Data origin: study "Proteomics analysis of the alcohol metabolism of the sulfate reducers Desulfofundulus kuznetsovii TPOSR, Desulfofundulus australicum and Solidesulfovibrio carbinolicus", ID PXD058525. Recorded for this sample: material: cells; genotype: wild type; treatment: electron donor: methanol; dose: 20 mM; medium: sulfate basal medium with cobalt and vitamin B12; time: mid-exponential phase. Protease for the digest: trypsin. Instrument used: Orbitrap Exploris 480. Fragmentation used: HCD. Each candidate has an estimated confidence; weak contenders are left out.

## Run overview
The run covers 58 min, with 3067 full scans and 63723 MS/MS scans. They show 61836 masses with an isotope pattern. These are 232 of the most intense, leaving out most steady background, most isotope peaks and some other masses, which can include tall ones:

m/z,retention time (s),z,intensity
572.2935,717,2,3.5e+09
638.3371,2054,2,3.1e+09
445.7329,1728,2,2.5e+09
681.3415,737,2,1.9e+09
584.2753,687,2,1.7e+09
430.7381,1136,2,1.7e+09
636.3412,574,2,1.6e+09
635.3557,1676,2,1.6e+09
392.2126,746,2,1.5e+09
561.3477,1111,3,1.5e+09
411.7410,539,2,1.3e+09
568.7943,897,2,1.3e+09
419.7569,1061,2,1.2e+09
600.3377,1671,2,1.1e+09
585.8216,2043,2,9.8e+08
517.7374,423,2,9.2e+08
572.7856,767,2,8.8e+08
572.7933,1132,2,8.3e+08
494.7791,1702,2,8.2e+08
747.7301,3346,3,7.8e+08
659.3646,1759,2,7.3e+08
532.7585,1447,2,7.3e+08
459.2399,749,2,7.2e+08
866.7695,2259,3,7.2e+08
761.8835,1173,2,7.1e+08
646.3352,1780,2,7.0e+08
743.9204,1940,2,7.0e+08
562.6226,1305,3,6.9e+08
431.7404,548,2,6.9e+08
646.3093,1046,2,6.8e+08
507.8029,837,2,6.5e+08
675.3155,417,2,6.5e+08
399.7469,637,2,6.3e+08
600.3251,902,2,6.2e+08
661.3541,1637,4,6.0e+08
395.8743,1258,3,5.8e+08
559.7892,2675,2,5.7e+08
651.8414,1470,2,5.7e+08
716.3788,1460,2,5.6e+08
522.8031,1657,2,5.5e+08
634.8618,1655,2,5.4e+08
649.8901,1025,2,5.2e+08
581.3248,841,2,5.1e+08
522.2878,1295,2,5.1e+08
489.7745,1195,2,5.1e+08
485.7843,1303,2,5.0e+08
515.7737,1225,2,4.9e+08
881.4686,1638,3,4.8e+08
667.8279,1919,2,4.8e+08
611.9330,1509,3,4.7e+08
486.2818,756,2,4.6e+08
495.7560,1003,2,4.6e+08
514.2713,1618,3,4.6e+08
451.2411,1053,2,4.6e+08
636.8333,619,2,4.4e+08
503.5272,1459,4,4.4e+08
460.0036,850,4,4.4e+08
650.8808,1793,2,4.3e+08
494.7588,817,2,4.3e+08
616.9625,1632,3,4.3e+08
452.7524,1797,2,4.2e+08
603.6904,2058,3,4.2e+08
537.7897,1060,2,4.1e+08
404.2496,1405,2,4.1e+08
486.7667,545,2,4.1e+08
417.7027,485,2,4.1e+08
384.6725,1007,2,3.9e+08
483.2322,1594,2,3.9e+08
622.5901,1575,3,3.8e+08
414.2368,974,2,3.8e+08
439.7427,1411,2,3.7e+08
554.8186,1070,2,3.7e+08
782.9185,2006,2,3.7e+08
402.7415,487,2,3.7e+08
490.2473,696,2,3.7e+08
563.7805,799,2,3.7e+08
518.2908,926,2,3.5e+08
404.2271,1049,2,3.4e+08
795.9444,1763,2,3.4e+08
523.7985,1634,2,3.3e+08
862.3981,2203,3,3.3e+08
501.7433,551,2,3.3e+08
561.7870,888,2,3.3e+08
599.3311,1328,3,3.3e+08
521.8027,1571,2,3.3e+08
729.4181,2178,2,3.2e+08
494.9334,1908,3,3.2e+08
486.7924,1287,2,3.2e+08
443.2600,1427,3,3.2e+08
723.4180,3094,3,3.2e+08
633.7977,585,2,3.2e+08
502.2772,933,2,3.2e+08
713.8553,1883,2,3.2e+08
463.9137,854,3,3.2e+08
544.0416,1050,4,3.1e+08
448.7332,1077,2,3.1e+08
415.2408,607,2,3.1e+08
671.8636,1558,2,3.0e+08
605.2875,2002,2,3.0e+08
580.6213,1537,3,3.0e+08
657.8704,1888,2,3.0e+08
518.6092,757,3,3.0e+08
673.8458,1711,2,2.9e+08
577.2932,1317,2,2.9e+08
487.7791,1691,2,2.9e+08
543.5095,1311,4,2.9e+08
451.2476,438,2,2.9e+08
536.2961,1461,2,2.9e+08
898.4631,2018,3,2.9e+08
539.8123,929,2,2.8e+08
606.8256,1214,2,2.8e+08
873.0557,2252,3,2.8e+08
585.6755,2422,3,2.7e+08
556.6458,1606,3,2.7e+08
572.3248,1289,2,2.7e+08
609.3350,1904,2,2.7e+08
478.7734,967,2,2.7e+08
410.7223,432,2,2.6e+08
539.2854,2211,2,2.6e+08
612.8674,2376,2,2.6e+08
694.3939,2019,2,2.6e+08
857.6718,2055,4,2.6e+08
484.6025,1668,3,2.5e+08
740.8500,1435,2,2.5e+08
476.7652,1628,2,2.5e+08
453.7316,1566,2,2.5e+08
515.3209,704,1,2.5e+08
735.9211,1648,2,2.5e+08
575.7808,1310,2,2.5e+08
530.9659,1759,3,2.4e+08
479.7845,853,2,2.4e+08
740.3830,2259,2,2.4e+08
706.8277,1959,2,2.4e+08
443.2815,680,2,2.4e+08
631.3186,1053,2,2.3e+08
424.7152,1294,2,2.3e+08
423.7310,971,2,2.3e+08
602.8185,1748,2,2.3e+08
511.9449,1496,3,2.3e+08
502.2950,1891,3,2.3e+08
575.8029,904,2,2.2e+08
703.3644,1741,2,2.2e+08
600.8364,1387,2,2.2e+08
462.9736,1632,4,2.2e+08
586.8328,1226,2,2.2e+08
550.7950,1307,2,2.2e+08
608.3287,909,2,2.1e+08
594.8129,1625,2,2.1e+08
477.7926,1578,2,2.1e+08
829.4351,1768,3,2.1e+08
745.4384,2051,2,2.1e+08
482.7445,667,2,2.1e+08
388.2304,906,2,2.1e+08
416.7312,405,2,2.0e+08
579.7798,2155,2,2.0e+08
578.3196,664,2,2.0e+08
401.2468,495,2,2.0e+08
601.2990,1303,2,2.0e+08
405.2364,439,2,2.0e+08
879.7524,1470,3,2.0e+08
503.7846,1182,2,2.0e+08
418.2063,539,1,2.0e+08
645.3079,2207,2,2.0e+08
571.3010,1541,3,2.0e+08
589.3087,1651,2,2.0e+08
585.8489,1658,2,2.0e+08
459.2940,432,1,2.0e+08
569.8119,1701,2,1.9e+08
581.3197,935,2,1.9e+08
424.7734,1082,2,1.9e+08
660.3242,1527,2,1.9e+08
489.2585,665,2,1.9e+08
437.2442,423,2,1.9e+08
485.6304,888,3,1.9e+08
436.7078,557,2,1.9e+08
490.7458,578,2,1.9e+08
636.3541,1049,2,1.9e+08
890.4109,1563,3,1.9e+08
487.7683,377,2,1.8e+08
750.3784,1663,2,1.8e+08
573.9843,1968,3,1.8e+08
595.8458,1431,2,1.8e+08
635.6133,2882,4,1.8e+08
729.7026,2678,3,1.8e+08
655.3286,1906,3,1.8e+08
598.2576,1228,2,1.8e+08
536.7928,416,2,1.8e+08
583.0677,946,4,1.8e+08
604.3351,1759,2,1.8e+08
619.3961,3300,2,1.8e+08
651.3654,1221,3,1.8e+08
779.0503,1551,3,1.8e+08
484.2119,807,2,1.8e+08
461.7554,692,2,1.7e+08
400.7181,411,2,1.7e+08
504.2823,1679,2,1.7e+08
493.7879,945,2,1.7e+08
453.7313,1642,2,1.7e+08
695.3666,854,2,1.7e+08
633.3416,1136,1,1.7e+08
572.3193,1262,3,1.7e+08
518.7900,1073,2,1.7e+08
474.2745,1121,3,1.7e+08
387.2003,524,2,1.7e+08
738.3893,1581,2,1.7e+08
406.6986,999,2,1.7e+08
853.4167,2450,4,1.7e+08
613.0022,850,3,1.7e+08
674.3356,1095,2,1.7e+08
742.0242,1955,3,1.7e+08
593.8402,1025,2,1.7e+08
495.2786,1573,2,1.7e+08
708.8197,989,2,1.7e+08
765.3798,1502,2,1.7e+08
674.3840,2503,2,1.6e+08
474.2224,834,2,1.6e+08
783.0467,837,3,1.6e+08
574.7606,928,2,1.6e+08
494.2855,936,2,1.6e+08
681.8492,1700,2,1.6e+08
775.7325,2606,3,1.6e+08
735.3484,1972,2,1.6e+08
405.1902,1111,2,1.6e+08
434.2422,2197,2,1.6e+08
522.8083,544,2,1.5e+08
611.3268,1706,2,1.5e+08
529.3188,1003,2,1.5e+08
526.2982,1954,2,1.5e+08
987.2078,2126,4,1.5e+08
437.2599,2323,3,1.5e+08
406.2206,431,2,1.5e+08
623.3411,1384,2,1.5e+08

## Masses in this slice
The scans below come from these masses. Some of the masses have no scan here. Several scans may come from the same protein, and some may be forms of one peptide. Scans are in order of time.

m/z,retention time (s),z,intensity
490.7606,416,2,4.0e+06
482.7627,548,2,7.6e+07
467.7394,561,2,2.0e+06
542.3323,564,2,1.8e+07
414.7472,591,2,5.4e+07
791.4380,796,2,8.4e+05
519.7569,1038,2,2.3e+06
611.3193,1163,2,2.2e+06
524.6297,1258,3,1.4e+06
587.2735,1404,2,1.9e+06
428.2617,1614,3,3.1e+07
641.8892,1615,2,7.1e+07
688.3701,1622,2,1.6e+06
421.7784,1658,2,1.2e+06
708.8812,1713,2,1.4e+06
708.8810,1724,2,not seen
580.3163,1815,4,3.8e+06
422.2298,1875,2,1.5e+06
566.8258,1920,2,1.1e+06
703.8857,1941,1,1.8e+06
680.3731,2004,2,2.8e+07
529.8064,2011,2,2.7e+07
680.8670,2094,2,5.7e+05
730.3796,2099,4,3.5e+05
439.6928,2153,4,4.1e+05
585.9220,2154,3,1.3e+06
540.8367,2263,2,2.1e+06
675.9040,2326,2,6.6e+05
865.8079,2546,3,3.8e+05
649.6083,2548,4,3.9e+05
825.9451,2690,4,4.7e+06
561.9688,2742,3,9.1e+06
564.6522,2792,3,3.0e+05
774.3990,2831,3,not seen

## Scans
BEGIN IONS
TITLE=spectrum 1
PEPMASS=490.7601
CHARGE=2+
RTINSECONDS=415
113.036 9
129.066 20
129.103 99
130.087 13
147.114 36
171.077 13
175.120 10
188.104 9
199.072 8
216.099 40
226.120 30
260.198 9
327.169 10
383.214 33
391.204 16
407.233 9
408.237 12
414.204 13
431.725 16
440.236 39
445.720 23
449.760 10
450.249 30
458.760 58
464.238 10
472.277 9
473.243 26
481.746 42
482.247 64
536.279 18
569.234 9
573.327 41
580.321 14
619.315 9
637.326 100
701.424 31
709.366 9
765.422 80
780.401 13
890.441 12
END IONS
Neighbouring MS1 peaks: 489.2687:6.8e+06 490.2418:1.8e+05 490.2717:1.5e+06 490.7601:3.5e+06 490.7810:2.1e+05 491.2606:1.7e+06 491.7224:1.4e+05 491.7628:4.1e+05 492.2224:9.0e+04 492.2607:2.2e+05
Fragment ions:
mz,ion
147.114,y1 +K
260.198,y2 +L
407.233,y3 +M[+15.9949]
536.279,y4 +E
637.326,y5 +T
765.422,y6 +K
383.214,y6^2+
440.236,y7^2+ +N
216.099,b2 +TN
129.103,y1-H2O
130.087,y1-NH3
472.277,y4-CH4SO
573.327,y5-CH4SO
619.315,y5-H2O
701.424,y6-CH4SO
408.237,y7-CH4SO^2+
431.725,y7-NH3^2+
199.072,b2-NH3
327.169,b3-NH3
188.104,a2
458.760,precursor-CH4SO^2+
482.247,precursor-NH3^2+
Peptide call: TNKTEM[+15.9949]LK (99%)

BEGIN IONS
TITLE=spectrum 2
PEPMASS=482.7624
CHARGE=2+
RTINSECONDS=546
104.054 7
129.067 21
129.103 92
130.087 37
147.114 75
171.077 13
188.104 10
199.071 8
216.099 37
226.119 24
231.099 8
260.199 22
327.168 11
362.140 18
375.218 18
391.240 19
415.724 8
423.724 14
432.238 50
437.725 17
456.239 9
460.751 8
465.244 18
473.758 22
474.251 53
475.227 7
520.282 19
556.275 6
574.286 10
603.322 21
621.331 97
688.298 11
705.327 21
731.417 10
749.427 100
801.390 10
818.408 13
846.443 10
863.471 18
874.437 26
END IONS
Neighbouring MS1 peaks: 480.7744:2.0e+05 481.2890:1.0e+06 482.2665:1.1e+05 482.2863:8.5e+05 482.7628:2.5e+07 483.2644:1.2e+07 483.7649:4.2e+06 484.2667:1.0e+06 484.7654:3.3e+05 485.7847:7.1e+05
Compared with scan 1, this peptide measures about 16.00 Da lighter. Shared peaks include that scan's b2, y1 and y2. Shifted by that mass, divided by the ion's charge: that scan's y3 to 391.240, y4 to 520.282, y5 to 621.331, y6 to 749.427, y6^2+ to 375.218.
Fragment ions:
mz,ion
147.114,y1 +K
260.199,y2 +L
391.240,y3 +M
520.282,y4 +E
621.331,y5 +T
749.427,y6 +K
375.218,y6^2+
863.471,y7 +N
432.238,y7^2+
216.099,b2 +TN
574.286,b5 +KTE
705.327,b6 +M
818.408,b7 +L
129.103,y1-H2O
130.087,y1-NH3
603.322,y5-H2O
731.417,y6-H2O
846.443,y7-NH3
423.724,y7-NH3^2+
199.071,b2-NH3
327.168,b3-NH3
556.275,b5-H2O
688.298,b6-NH3
801.390,b7-NH3
188.104,a2
473.758,precursor-H2O^2+
474.251,precursor-NH3^2+
231.099,internal TE
362.140,internal TEM
475.227,internal TEML
104.054,M immonium
Peptide call: TNKTEMLK (99%)

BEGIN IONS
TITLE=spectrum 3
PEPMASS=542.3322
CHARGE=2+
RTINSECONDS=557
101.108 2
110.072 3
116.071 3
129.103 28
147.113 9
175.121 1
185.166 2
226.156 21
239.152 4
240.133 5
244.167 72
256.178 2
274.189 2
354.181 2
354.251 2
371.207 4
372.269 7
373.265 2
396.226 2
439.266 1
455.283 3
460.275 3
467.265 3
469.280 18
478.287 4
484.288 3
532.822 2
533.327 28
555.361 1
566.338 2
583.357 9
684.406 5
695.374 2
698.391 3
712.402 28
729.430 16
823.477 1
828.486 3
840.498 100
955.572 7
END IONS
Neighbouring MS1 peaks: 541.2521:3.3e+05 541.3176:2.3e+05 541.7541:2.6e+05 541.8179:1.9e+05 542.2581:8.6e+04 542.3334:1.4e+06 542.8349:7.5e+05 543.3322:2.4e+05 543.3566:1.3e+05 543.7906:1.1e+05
Fragment ions:
mz,ion
147.113,y1 +K
244.167,y2 +P
828.486,y7
256.178,b2 +VR
371.207,b3 +D
484.288,b4 +L
583.357,b5 +V
712.402,b6 +E
840.498,b7 +K
469.280,b8^2+ +P
129.103,y1-H2O
226.156,y2-H2O
354.251,y3-H2O
239.152,b2-NH3
354.181,b3-NH3
467.265,b4-NH3
566.338,b5-NH3
695.374,b6-NH3
823.477,b7-NH3
460.275,b8-H2O^2+
555.361,a5
684.406,a6
533.327,precursor-H2O^2+
101.108,K immonium
Peptide call: VRDLVEKPK (99%)

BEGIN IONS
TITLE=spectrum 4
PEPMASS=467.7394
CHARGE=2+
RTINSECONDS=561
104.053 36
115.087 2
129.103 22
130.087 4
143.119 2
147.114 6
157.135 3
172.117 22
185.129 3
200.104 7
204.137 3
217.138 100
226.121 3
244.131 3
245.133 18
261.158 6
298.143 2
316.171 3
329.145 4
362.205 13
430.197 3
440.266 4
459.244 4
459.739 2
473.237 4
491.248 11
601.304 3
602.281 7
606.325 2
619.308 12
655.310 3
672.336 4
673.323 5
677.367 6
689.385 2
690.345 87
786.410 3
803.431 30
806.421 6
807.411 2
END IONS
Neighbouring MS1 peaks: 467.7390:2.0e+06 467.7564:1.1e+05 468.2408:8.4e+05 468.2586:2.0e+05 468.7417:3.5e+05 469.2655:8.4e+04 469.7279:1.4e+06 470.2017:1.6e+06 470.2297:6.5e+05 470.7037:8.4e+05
Fragment ions: none
Peptide call: unknown

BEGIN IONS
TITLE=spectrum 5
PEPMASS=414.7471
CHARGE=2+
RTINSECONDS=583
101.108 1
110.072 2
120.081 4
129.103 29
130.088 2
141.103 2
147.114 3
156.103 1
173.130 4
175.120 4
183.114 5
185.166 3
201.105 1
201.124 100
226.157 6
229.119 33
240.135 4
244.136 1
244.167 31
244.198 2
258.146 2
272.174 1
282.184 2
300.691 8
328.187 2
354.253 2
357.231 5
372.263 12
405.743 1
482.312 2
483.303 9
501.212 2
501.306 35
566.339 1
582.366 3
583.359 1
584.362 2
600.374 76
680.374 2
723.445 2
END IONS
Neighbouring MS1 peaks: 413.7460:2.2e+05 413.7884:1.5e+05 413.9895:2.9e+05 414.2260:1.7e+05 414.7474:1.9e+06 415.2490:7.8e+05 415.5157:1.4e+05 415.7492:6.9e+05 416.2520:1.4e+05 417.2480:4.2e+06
Relative to scan 3, the neutral mass is about 255.17 Da lighter. Shared peaks include that scan's y1 and y2. Shifted by that mass: that scan's b4 to 229.119 (b2 here), b5 to 328.187 (b3 here).
Fragment ions:
mz,ion
147.114,y1 +K
244.167,y2 +P
372.263,y3 +K
501.306,y4 +E
600.374,y5 +V
300.691,y5^2+
357.231,y6^2+ +L
229.119,b2 +DL
328.187,b3 +V
129.103,y1-H2O
130.088,y1-NH3
226.157,y2-H2O
354.253,y3-H2O
582.366,y5-H2O
201.124,a2
405.743,precursor-H2O^2+
240.135,internal EK-H2O
258.146,internal EK
101.108,K immonium
Peptide call: DLVEKPK (99%)

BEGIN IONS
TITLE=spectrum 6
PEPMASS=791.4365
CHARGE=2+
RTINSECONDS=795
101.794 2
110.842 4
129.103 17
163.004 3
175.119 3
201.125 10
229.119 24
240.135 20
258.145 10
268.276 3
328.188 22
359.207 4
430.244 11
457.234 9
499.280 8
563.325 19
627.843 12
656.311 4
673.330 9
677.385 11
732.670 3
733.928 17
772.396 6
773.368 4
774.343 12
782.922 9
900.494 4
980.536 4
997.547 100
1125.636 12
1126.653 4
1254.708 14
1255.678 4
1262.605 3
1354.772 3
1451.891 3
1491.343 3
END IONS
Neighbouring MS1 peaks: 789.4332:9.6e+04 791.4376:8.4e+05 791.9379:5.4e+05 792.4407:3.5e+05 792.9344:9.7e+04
Against scan 5, this peptide measures about 753.38 Da heavier. Recurring here: scan 5's b2 and b3. Moved by the same mass, divided by the ion's charge: that scan's y1 to 900.494 (y8 here), y2 to 997.547 (y9 here), y3 to 1125.636 (y10 here), y4 to 1254.708 (y11 here), y5^2+ to 677.385 (y12^2+ here).
Fragment ions:
mz,ion
175.119,y1 +R
359.207,y3 +PS
430.244,y4 +A
673.330,y6 +NE
772.396,y7 +V
900.494,y8 +K
997.547,y9 +P
499.280,y9^2+
1125.636,y10 +K
563.325,y10^2+
1254.708,y11 +E
627.843,y11^2+
677.385,y12^2+ +V
733.928,y13^2+ +L
229.119,b2 +DL
328.188,b3 +V
457.234,b4 +E
656.311,y6-NH3
980.536,y9-NH3
201.125,a2
782.922,precursor-NH3^2+
240.135,internal EK-H2O
258.145,internal EK
Peptide call: DLVEKPKVNEAPSR (99%)

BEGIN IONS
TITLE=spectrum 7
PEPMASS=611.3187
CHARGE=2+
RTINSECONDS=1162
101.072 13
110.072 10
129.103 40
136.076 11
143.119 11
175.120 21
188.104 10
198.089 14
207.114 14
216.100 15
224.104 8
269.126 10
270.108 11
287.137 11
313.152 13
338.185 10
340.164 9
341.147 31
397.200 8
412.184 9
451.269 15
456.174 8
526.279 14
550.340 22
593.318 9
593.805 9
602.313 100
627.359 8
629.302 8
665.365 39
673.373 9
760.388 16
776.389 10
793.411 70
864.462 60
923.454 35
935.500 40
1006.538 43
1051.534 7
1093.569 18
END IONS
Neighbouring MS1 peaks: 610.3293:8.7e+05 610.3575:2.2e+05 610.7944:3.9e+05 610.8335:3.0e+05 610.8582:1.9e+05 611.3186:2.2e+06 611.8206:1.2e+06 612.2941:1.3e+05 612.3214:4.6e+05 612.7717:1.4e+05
Fragment ions:
mz,ion
175.120,y1 +R
338.185,y2 +Y
451.269,y3 +L
550.340,y4 +V
665.365,y5 +D
864.462,y7 +AQ
935.500,y8 +A
1006.538,y9 +A
1093.569,y10 +S
216.100,b2 +QS
287.137,b3 +A
198.089,b2-H2O
269.126,b3-H2O
270.108,b3-NH3
340.164,b4-H2O
341.147,b4-NH3
412.184,b5-NH3
101.072,a1
188.104,a2
602.313,precursor-H2O^2+
136.076,Y immonium
Peptide call: QSAAAQDVLYR (99%)

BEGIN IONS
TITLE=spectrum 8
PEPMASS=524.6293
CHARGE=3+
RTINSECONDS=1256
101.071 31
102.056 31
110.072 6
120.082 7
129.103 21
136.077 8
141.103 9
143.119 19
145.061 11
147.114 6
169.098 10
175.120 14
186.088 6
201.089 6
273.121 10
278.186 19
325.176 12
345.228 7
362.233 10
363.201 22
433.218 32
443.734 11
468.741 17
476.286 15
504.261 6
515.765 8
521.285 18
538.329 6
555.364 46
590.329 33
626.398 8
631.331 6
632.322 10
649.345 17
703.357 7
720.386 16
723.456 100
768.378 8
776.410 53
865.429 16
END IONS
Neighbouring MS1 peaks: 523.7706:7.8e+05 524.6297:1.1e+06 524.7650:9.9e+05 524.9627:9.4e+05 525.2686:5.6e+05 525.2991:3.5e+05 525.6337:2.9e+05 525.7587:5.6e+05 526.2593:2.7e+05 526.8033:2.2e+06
Fragment ions:
mz,ion
175.120,y1 +R
345.228,y3 +GL
555.364,y5 +PL
278.186,y5^2+
626.398,y6 +A
723.456,y7 +P
362.233,y7^2+
521.285,b5
649.345,b6 +Q
325.176,b6^2+
720.386,b7 +A
433.218,b4-NH3
504.261,b5-NH3
631.331,b6-H2O
632.322,b6-NH3
703.357,b7-NH3
101.071,a1
141.103,internal PA-CO
169.098,internal PA
201.089,internal AE
102.056,E immonium
110.072,H immonium
Peptide call: QHLAAQAEPAPLGLR (99%)
Probably mixed in: SGQWNLSTR/2 at m/z 524.77, with b2 145.061, b3 273.121, y3 363.201, y4 476.286, y5 590.329, y6 776.410

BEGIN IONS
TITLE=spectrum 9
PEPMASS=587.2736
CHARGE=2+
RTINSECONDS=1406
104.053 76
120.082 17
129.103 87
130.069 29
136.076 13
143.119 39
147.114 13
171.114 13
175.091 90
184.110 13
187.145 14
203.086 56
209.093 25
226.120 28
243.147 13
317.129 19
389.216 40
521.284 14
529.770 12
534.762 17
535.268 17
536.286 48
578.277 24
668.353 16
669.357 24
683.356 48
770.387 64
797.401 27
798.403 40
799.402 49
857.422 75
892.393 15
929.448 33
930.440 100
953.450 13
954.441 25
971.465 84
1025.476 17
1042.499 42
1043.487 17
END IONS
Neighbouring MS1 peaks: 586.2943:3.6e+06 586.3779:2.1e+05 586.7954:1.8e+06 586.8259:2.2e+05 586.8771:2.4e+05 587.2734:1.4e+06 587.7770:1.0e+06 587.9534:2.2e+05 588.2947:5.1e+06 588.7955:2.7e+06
Fragment ions:
mz,ion
147.114,y1 +K
389.216,y5
536.286,y6 +F
683.356,y7 +F
770.387,y8 +S
857.422,y9 +S
971.465,y10 +N
1042.499,y11 +A
203.086,b2 +MA
317.129,b3 +N
129.103,y1-H2O
953.450,y10-H2O
954.441,y10-NH3
1025.476,y11-NH3
175.091,a2
104.053,M immonium
120.082,F immonium
Peptide call: MANSSFFGGGAK (99%)

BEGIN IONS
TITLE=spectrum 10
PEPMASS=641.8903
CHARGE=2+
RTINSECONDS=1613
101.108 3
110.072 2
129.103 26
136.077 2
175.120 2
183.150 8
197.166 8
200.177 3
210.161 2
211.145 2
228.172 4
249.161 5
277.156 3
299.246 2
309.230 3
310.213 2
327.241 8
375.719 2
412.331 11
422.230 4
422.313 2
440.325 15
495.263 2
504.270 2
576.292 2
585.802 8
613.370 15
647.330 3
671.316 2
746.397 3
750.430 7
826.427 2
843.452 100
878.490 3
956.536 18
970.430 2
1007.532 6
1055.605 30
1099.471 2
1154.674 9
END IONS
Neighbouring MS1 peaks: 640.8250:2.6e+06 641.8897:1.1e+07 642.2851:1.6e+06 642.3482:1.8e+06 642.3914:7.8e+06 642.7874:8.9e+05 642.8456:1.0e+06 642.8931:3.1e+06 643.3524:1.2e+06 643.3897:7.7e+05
Fragment ions:
mz,ion
175.120,y1 +R
576.292,y5
647.330,y6 +A
746.397,y7 +V
843.452,y8 +P
422.230,y8^2+
956.536,y9 +I
1055.605,y10 +V
1154.674,y11 +V
228.172,b2 +KV
327.241,b3 +V
440.325,b4 +I
826.427,y8-NH3
210.161,b2-H2O
211.145,b2-NH3
309.230,b3-H2O
310.213,b3-NH3
422.313,b4-H2O
101.108,a1
200.177,a2
299.246,a3
412.331,a4
Peptide call: KVVIPVAGWGTR (99%)

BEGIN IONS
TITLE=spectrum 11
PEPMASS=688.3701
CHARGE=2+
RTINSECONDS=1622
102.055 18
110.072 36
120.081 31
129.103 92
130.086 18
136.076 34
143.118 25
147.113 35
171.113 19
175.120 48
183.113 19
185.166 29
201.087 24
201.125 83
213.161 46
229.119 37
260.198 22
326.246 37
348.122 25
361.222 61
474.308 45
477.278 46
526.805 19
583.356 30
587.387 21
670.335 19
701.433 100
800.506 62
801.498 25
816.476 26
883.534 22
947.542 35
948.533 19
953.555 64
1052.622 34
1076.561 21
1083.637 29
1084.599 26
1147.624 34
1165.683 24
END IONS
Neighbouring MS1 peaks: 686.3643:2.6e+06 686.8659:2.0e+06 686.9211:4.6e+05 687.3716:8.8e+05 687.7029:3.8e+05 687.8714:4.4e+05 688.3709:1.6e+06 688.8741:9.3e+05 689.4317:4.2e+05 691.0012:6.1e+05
Fragment ions:
mz,ion
175.120,y1 +R
361.222,y3 +SV
474.308,y4 +I
587.387,y5 +I
701.433,y6 +N
800.506,y7 +V
947.542,y8 +M[+15.9949]
1147.624,y10 +AE
229.119,b2 +EV
102.055,a1
201.125,a2
348.122,internal AEM[+15.9949]
Peptide call: EVAEM[+15.9949]VNIISVR (99%)

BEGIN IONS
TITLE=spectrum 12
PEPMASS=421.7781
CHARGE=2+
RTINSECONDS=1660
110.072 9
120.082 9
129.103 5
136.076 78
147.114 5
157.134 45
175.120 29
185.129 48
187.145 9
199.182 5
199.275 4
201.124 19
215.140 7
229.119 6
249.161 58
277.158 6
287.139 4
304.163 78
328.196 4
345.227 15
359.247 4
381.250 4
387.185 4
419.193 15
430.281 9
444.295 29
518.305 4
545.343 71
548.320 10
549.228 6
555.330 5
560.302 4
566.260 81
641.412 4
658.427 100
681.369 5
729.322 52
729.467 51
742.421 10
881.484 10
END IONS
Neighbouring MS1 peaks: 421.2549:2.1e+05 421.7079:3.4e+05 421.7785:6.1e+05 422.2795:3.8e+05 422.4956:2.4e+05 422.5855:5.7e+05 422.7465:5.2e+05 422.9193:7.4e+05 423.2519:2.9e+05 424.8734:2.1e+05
Fragment ions:
mz,ion
175.120,y1 +R
345.227,y3 +LG
444.295,y4 +V
545.343,y5 +T
658.427,y6 +L
729.467,y7 +A
185.129,b2 +IA
328.196,y3-NH3
381.250,b4-H2O
157.134,a2
187.145,internal LT-CO
201.124,internal TV
215.140,internal LT
Peptide call: IALTVLGR (99%)

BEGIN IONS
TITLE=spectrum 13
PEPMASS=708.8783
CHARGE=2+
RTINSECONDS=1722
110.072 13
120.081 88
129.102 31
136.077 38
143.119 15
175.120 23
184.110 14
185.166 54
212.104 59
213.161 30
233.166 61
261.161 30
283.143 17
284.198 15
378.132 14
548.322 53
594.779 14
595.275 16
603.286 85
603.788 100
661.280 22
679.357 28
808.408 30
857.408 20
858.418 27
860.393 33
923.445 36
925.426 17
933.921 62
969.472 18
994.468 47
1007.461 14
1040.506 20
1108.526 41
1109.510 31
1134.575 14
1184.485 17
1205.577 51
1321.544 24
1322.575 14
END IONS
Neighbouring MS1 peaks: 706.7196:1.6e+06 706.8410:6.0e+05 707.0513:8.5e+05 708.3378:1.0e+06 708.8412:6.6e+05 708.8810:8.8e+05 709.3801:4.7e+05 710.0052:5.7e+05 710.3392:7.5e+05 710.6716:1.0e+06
Fragment ions:
mz,ion
175.120,y1 +R
857.408,y8
213.161,b2 +VL
284.198,b3 +A
185.166,a2
136.077,Y immonium
Peptide call: VLAYIGNPDADLR (90%)
Probably mixed in: LVPNADEMPLYR/2 at m/z 709.36, with y4 548.322, y5 679.357, y6 808.408, y8 994.468

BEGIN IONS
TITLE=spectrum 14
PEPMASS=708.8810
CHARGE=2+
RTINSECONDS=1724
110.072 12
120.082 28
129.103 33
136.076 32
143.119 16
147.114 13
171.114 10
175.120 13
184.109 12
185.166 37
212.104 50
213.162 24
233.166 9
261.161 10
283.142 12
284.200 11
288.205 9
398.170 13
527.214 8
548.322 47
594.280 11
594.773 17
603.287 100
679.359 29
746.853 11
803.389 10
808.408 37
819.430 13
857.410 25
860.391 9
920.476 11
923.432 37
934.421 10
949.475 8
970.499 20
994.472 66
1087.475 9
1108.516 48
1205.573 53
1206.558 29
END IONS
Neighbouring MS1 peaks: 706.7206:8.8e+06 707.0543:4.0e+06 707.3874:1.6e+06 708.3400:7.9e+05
Same precursor as scan 13 and at about the same time. The peaks in common include that scan's b2, b3, y1 and y8.
Fragment ions:
mz,ion
175.120,y1 +R
288.205,y2 +L
857.410,y8
970.499,y9 +I
213.162,b2 +VL
284.200,b3 +A
594.280,y11-NH3^2+
185.166,a2
136.076,Y immonium
Peptide call: VLAYIGNPDADLR (99%)
Probably mixed in: LVPNADEMPLYR/2 at m/z 709.36, with y4 548.322, y5 679.359, y6 808.408, y7 923.432, y8 994.472, y9 1108.516, y10 1205.573

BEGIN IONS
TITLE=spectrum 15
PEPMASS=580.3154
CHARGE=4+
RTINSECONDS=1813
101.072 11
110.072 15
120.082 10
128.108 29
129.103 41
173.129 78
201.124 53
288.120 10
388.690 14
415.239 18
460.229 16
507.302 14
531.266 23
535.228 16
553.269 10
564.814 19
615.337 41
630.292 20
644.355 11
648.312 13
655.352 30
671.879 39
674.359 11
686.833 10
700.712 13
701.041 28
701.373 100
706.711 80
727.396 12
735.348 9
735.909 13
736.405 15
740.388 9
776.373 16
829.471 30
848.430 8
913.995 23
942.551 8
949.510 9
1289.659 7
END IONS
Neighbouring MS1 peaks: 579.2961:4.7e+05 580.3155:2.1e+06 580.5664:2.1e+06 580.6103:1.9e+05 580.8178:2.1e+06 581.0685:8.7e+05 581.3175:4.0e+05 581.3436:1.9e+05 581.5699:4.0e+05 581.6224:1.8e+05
Fragment ions:
mz,ion
460.229,y4
531.266,y5 +A
644.355,y6 +L
701.373,y7 +G
829.471,y8 +K
415.239,y8^2+
942.551,y9 +L
507.302,y10^2+ +A
564.814,y11^2+ +D
615.337,y12^2+ +T
671.879,y13^2+ +L
735.909,y14^2+ +Q
913.995,y18^2+
655.352,y19^3+ +H
674.359,y20^3+ +G
706.711,y21^3+ +P
740.388,y22^3+ +T
201.124,b2 +VT
735.348,b8
848.430,b9 +I
727.396,y14-NH3^2+
949.510,b20-H2O^2+
173.129,a2
288.120,internal TDA
535.228,internal PGHGGE
101.072,Q immonium
110.072,H immonium
736.405,y14^2+ M+1
Peptide call: VTPGHGGEIQLTDALKGLAGNNR (99%)

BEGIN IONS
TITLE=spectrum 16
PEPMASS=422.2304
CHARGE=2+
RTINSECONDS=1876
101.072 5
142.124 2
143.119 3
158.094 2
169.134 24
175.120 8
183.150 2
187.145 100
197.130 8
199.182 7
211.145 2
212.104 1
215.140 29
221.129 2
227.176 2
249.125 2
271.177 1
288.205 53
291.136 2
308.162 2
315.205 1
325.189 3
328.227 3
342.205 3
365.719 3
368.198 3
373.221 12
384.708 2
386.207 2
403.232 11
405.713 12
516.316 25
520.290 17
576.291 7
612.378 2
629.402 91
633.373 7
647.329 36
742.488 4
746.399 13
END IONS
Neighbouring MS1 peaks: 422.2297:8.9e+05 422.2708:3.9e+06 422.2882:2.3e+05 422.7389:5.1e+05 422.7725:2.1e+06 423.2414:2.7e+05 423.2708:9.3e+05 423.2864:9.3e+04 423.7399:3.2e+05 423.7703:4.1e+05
Against scan 10, this peptide measures about 439.32 Da lighter. Shared peaks include that scan's y1, y5, y6 and y7.
Fragment ions:
mz,ion
175.120,y1 +R
576.291,y5
647.329,y6 +A
746.399,y7 +V
197.130,b2 +PV
325.189,b4 +AG
158.094,y1-NH3
169.134,a2
Peptide call: PVAGWGTR (99%)

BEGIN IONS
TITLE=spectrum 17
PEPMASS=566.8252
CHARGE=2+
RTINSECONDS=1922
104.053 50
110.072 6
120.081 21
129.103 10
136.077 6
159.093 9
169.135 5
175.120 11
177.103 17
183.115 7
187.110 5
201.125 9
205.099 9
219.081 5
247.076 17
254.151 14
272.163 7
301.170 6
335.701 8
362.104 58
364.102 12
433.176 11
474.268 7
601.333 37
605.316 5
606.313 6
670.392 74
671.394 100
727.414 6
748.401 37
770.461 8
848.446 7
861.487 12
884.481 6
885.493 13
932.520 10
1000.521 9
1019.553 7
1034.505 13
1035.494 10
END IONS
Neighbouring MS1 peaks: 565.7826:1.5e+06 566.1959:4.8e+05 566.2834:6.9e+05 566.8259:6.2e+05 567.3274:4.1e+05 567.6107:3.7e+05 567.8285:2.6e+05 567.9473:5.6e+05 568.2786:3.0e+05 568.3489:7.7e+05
Fragment ions:
mz,ion
175.120,y1 +R
601.333,y5
301.170,y5^2+
748.401,y6 +F
861.487,y7 +I
932.520,y8 +A
1019.553,y9 +S
201.125,b2 +LS
272.163,b3 +A
183.115,b2-H2O
254.151,b3-H2O
120.081,F immonium
Peptide call: LSAIFPESLR (99%)

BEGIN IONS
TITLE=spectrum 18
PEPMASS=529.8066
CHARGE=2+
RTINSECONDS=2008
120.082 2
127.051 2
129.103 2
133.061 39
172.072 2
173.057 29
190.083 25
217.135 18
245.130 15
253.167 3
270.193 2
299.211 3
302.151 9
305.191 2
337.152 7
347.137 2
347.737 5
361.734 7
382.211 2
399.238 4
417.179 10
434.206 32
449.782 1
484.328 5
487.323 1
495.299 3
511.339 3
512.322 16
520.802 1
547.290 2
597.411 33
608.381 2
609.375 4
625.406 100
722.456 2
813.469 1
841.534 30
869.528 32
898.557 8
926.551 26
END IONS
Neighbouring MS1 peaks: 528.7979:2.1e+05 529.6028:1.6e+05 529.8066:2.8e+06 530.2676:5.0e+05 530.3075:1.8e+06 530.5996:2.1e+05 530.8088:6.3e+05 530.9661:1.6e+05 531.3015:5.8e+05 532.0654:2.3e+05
Fragment ions:
mz,ion
133.061,y1 +N
190.083,y2 +G
337.152,y3 +F
434.206,y4 +P
547.290,y5 +L
270.193,b2 +LR
399.238,b3 +E
512.322,b4 +L
625.406,b5 +L
722.456,b6 +P
361.734,b6^2+
869.528,b7 +F
926.551,b8 +G
172.072,y2-H2O
173.057,y2-NH3
417.179,y4-NH3
253.167,b2-NH3
382.211,b3-NH3
495.299,b4-NH3
608.381,b5-NH3
484.328,a4
597.411,a5
841.534,a7
898.557,a8
520.802,precursor-H2O^2+
217.135,internal PF-CO
245.130,internal PF
302.151,internal PFG
120.082,F immonium
Peptide call: LRELLPFGN (99%)

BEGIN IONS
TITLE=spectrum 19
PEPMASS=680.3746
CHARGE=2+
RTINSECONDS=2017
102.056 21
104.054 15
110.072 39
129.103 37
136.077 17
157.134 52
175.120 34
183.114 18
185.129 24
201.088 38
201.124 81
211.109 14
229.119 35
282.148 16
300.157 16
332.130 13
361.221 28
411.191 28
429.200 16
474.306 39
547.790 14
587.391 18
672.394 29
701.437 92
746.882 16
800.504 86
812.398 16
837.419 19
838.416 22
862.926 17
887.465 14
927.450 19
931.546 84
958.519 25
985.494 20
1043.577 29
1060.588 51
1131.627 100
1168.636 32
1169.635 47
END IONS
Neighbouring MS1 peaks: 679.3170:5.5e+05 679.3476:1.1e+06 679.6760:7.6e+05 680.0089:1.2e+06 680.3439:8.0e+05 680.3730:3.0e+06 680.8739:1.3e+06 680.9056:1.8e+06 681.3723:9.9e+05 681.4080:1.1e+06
Relative to scan 11, the neutral mass is about 15.99 Da lighter. Shared peaks include scan 11's b2, y1, y3, y4, y5, y6 and y7. Moved by the same mass: scan 11's y8 to 931.546, y10 to 1131.627.
Fragment ions:
mz,ion
175.120,y1 +R
361.221,y3 +SV
474.306,y4 +I
587.391,y5 +I
701.437,y6 +N
800.504,y7 +V
931.546,y8 +M
1060.588,y9 +E
1131.627,y10 +A
229.119,b2 +EV
300.157,b3 +A
429.200,b4 +E
211.109,b2-H2O
282.148,b3-H2O
411.191,b4-H2O
102.056,a1
201.124,a2
201.088,internal AE
332.130,internal AEM
104.054,M immonium
Peptide call: EVAEMVNIISVR (99%)

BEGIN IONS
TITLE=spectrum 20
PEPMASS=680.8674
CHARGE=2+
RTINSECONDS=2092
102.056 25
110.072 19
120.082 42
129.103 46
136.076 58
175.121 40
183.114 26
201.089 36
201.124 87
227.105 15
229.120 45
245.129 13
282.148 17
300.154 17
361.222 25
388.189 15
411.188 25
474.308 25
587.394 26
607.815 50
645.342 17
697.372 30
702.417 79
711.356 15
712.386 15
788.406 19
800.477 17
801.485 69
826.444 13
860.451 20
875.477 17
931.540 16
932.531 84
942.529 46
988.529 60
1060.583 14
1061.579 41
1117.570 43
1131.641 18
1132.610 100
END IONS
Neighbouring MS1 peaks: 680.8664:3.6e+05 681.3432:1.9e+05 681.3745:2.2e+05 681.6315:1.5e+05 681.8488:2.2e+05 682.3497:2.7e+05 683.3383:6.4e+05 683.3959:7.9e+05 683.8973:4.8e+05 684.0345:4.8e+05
Relative to scan 19, the neutral mass is about 0.99 Da heavier. The peaks in common include scan 19's b2, b3, y1, y3, y4 and y5. Moved by the same mass: that scan's y6 to 702.417, y7 to 801.485, y8 to 932.531, y9 to 1061.579, y10 to 1132.610.
Fragment ions:
mz,ion
175.121,y1 +R
361.222,y3 +SV
474.308,y4 +I
587.394,y5 +I
702.417,y6 +N[+0.9840]
801.485,y7 +V
932.531,y8 +M
1061.579,y9 +E
1132.610,y10 +A
229.120,b2 +EV
300.154,b3 +A
282.148,b3-H2O
411.188,b4-H2O
102.056,a1
201.124,a2
201.089,internal AE
Peptide call: EVAEMVN[+0.9840]IISVR (99%)

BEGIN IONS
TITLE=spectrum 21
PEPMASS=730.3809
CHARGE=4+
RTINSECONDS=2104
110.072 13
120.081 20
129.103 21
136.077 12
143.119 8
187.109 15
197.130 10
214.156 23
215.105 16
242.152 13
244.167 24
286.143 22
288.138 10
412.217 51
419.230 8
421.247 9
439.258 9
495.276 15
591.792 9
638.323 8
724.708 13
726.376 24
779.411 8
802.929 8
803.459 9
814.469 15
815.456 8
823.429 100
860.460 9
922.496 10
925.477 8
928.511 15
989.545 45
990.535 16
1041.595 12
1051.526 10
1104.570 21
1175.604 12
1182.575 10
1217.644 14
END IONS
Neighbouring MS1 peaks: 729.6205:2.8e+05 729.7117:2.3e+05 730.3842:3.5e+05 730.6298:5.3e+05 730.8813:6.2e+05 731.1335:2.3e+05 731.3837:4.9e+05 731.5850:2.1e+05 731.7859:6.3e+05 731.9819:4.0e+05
Fragment ions:
mz,ion
726.376,y6
823.429,y7 +P
412.217,y7^2+
922.496,y8 +V
1051.526,y9 +E
1182.575,y10 +M
591.792,y10^2+
242.152,b2 +QL
439.258,b4-NH3
860.460,b16-NH3^2+
925.477,b17-H2O^2+
214.156,a2
187.109,internal VS
197.130,internal PV
288.138,internal GVM
110.072,H immonium
Peptide call: QLLTVAM[+15.9949]TEHMPVIGVMEVPPHMVSR (30%) or QLLTVAMTEHM[+15.9949]PVIGVMEVPPHMVSR (25%) or another sequence or form (45%)
These differ only in where the modification sits.

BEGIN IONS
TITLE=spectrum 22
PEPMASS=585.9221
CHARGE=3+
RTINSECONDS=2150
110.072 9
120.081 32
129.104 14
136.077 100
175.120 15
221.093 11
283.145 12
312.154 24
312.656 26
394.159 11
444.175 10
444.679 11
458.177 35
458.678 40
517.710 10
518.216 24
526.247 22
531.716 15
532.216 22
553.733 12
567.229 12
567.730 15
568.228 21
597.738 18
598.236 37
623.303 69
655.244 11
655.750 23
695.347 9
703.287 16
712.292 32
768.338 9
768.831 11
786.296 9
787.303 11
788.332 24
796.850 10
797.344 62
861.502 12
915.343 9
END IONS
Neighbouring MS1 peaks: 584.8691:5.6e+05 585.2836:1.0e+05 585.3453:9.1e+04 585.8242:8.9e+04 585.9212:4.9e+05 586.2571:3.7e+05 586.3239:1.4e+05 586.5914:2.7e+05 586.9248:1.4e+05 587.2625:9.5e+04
Fragment ions:
mz,ion
175.120,y1 +R
526.247,y4 +GMY
623.303,y5 +P
312.154,y5^2+
597.738,y10^2+
655.244,y11^2+ +D
768.338,y13^2+ +II
796.850,y14^2+ +G
221.093,b2 +YG
915.343,b8
703.287,y12-NH3^2+
788.332,y14-NH3^2+
120.081,F immonium
136.077,Y immonium
Peptide call: YGIIDGEEFAPGMYR + a potassium ion in place of a proton (+37.956 Da) (site open) (90%)

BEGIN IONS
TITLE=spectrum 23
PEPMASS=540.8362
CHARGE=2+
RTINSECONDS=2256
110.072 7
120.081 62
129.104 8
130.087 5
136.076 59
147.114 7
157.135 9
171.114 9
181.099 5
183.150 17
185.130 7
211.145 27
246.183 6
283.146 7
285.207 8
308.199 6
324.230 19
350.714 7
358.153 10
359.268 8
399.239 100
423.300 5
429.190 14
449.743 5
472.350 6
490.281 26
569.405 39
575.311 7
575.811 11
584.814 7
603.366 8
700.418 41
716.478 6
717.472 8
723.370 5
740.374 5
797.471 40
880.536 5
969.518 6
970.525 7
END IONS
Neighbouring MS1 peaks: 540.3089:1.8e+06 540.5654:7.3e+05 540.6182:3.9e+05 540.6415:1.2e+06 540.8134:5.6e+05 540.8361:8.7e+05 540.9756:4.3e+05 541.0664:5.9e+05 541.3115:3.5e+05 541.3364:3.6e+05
Fragment ions:
mz,ion
490.281,y4
603.366,y5 +I
700.418,y6 +P
350.714,y6^2+
797.471,y7 +P
399.239,y7^2+
171.114,b2 +LG
183.150,internal LP-CO
211.145,internal LP
308.199,internal LPP
120.081,F immonium
Peptide call: LGLPPIPAFR (99%)
Probably mixed in: GYHAPTIYFPLIVK/3 at m/z 540.31, with y1 147.114, y2 246.183, b3 358.153, y3 359.268, b4 429.190, y4 472.350, y5 569.405, y6 716.478, b7 740.374

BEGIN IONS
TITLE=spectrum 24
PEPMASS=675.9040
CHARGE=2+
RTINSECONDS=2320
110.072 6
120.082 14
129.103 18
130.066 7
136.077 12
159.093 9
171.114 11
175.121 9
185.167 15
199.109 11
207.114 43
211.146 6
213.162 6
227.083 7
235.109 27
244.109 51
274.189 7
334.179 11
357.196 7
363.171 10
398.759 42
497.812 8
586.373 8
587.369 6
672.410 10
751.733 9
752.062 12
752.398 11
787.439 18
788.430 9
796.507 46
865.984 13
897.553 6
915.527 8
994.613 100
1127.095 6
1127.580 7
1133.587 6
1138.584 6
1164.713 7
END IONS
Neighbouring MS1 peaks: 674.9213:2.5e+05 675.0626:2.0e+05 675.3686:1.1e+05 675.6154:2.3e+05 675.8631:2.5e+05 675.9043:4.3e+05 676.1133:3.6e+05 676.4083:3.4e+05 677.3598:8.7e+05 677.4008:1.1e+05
Fragment ions:
mz,ion
175.121,y1 +R
274.189,y2 +V
586.373,y5 +VNV
796.507,y7 +PI
398.759,y7^2+
897.553,y8 +T
994.613,y9 +P
497.812,y9^2+
1164.713,y11 +GI
244.109,b2 +WG
357.196,b3 +I
171.114,internal GI
185.167,internal IV-CO
199.109,internal PT
211.146,internal IP
213.162,internal IV
159.093,W immonium
Peptide call: WGIPTPIVNVVR (99%)

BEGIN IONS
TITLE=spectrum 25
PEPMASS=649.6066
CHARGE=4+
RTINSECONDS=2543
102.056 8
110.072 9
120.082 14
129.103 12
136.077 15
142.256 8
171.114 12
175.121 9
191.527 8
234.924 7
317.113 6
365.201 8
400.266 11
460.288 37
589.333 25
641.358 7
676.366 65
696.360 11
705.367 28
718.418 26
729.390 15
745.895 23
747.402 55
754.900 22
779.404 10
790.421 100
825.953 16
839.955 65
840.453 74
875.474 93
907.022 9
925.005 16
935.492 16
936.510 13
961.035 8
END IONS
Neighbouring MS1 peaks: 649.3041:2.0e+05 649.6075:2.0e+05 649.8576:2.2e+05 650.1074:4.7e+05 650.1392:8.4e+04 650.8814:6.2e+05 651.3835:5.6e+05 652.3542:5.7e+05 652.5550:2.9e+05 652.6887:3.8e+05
Fragment ions:
mz,ion
175.121,y1 +R
460.288,y4 +TLA
589.333,y5 +E
676.366,y6 +S
747.402,y7 +A
705.367,b13^2+
754.900,b14^2+ +V
790.421,b15^2+ +A
839.955,b16^2+ +V
875.474,b17^2+ +A
925.005,b18^2+ +V
729.390,y7-H2O
365.201,y7-H2O^2+
696.360,b13-H2O^2+
745.895,b14-H2O^2+
171.114,internal GL
102.056,E immonium
110.072,H immonium
136.077,Y immonium
840.453,b16^2+ M+1
Peptide call: GYGLRPGELLEHSVAVAVASETLAR (90%)

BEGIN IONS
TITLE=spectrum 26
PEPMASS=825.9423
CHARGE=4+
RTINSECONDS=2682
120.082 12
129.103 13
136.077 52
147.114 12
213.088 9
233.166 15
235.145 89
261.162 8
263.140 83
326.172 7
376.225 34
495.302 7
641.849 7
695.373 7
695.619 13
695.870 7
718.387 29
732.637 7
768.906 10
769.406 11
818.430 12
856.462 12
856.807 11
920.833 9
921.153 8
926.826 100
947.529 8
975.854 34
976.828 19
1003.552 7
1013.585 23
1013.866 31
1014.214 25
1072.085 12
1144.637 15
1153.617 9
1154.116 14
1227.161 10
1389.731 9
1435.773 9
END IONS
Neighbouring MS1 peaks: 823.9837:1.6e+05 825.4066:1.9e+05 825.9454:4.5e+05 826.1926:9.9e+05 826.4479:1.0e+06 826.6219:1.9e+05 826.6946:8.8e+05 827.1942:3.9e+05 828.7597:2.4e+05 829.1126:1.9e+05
Fragment ions:
mz,ion
147.114,y1 +K
1144.637,y11
1435.773,y14 +PGH
718.387,y14^2+
768.906,y15^2+ +T
818.430,y16^2+ +V
1003.552,y19^2+ +LEK
1072.085,y20^2+ +H
1153.617,y21^2+ +Y
769.406,y21^3+
1227.161,y22^2+ +F
1389.731,y25^2+ +PDI
926.826,y25^3+
975.854,y26^3+ +F
263.140,b2 +YV
376.225,b3 +L
129.103,y1-H2O
695.870,b11-H2O^2+
235.145,a2
213.088,internal PD
233.166,internal LF-CO
261.162,internal LF
326.172,internal PDI
120.082,F immonium
136.077,Y immonium
1154.116,y21^2+ M+1
Peptide call: YVLFPDIFYHLEKVTPGHGGEIQLTDALK (90%)

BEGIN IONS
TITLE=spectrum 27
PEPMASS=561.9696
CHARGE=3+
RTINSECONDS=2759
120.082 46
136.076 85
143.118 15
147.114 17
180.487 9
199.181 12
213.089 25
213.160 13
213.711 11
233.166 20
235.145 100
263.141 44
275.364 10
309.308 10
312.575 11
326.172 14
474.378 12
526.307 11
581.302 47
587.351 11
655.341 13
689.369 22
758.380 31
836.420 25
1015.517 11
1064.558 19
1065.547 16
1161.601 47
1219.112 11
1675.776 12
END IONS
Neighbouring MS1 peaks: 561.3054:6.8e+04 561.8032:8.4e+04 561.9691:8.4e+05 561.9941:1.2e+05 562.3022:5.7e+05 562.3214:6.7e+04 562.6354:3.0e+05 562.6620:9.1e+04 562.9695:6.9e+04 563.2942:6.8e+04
Relative to scan 26, the neutral mass is about 1616.85 Da lighter. Shared peaks include that scan's b2 and y1. Moved by the same mass, divided by the ion's charge: scan 26's y25^2+ to 581.302 (y9^2+ here).
Fragment ions:
mz,ion
147.114,y1 +K
526.307,y4 +HLE
689.369,y5 +Y
836.420,y6 +F
1064.558,y8 +DI
1161.601,y9 +P
581.302,y9^2+
263.141,b2 +YV
235.145,a2
213.089,internal PD
213.160,internal VL
326.172,internal PDI
120.082,F immonium
136.076,Y immonium
Peptide call: YVLFPDIFYHLEK (99%)

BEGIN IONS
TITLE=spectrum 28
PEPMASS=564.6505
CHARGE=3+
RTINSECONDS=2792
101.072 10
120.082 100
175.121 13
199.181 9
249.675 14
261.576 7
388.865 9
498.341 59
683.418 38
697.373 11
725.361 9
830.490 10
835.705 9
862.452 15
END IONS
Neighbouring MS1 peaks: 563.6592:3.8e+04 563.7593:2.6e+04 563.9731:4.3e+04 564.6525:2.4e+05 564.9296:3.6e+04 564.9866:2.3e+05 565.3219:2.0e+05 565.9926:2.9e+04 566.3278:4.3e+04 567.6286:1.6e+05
Fragment ions:
mz,ion
175.121,y1 +R
498.341,y4 +PLL
249.675,y4^2+
683.418,y6 +GQ
830.490,y7 +F
862.452,b7
697.373,b6-H2O
101.072,Q immonium
120.082,F immonium
Peptide call: DKAWLTFFGQPLLR (90%)

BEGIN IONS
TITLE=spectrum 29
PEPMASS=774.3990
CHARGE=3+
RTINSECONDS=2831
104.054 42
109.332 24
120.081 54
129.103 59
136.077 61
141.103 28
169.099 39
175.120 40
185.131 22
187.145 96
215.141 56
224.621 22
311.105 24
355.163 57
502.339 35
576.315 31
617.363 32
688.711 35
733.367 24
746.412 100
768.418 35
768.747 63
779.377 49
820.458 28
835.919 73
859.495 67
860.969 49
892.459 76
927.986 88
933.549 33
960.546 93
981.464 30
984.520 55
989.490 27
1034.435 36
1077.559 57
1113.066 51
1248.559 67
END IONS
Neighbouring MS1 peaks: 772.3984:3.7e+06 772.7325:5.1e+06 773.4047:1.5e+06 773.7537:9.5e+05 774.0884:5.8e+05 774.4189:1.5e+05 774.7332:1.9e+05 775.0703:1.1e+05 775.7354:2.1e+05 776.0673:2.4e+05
Fragment ions:
mz,ion
175.120,y1 +R
502.339,y4 +LLT
617.363,y5 +D
746.412,y6 +E
859.495,y7 +L
960.546,y8 +T
215.141,b2 +TI
1248.559,b10
187.145,a2
120.081,F immonium
136.077,Y immonium
Peptide call: TIIEDHFDYNLTLEDLLTR (99%)

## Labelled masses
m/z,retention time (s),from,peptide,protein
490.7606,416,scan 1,TNKTEM[+15.9949]LK,galU
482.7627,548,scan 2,TNKTEMLK,galU
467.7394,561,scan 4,unknown,-
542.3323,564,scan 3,VRDLVEKPK,galU
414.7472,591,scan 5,DLVEKPK,galU
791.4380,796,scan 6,DLVEKPKVNEAPSR,galU
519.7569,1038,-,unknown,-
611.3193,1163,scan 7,QSAAAQDVLYR,RNA methyltransferase RsmF (A0A4P6HV43)
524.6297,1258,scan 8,QHLAAQAEPAPLGLR,RNA methyltransferase RsmF (A0A4P6HV43)
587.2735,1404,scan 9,MANSSFFGGGAK,Histidine kinase (A0A4P6HKW7)
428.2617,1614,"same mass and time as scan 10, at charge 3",KVVIPVAGWGTR,galU
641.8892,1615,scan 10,KVVIPVAGWGTR,galU
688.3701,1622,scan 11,EVAEM[+15.9949]VNIISVR,galU
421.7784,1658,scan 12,IALTVLGR,RNA methyltransferase RsmF (A0A4P6HV43)
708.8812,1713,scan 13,VLAYIGNPDADLR,Histidine kinase (A0A4P6HKW7)
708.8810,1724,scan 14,VLAYIGNPDADLR,Histidine kinase (A0A4P6HKW7)
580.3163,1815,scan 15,VTPGHGGEIQLTDALKGLAGNNR,galU
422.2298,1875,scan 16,PVAGWGTR,galU
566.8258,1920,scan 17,LSAIFPESLR,mobA
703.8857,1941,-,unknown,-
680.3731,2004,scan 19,EVAEMVNIISVR,galU
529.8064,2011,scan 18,LRELLPFGN,galU
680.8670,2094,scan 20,EVAEMVN[+0.9840]IISVR,galU
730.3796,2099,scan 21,QLLTVAM[+15.9949]TEHMPVIGVMEVPPHMVSR (only a guess),"galU, if the peptide is right"
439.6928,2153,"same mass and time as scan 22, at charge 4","YGIIDGEEFAPGMYR, carrying a potassium ion in place of a proton (+37.956 Da) at an undetermined site",galU
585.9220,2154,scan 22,YGIIDGEEFAPGMYR + a potassium ion in place of a proton (+37.956 Da) (site open),galU
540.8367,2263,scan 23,LGLPPIPAFR,RNA methyltransferase RsmF (A0A4P6HV43)
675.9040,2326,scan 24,WGIPTPIVNVVR,Histidine kinase (A0A4P6HKW7)
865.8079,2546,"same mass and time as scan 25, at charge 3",GYGLRPGELLEHSVAVAVASETLAR,Histidine kinase (A0A4P6HKW7)
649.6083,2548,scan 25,GYGLRPGELLEHSVAVAVASETLAR,Histidine kinase (A0A4P6HKW7)
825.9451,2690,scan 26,YVLFPDIFYHLEKVTPGHGGEIQLTDALK,galU
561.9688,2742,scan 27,YVLFPDIFYHLEK,galU
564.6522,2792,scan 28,DKAWLTFFGQPLLR,mobA
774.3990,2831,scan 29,TIIEDHFDYNLTLEDLLTR,galU

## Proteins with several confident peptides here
- Scans 1, 2, 3, 5, 6, 10, 11, 15, 16, 18, 19, 20, 22, 26, 27 and 29: 13 peptides of UTP--glucose-1-phosphate uridylyltransferase (galU, A0A4P6HL27, Solidesulfovibrio carbinolicus). These scans cover residues 5-16, 61-87, 91-102, 169-199, 206-241 and 282-290 of its 290 residues. Scan 21 may belong here too.
- Scans 7, 8, 12 and 23: 4 peptides of RNA methyltransferase RsmF (C3Y92_00160, A0A4P6HV43, Solidesulfovibrio carbinolicus). These scans cover residues 7-14, 177-191, 247-257 and 308-317 of its 441 residues.
- Scans 9, 13, 14, 24 and 25: 4 peptides of Histidine kinase (C3Y92_11480, A0A4P6HKW7, Solidesulfovibrio carbinolicus). These scans cover residues 24-36, 55-66, 101-125 and 194-205 of its 284 residues.
- Scans 17 and 28: 2 peptides of Probable molybdenum cofactor guanylyltransferase (mobA, A0A4P6HJV4, Solidesulfovibrio carbinolicus). These scans cover residues 24-37 and 159-168 of its 203 residues.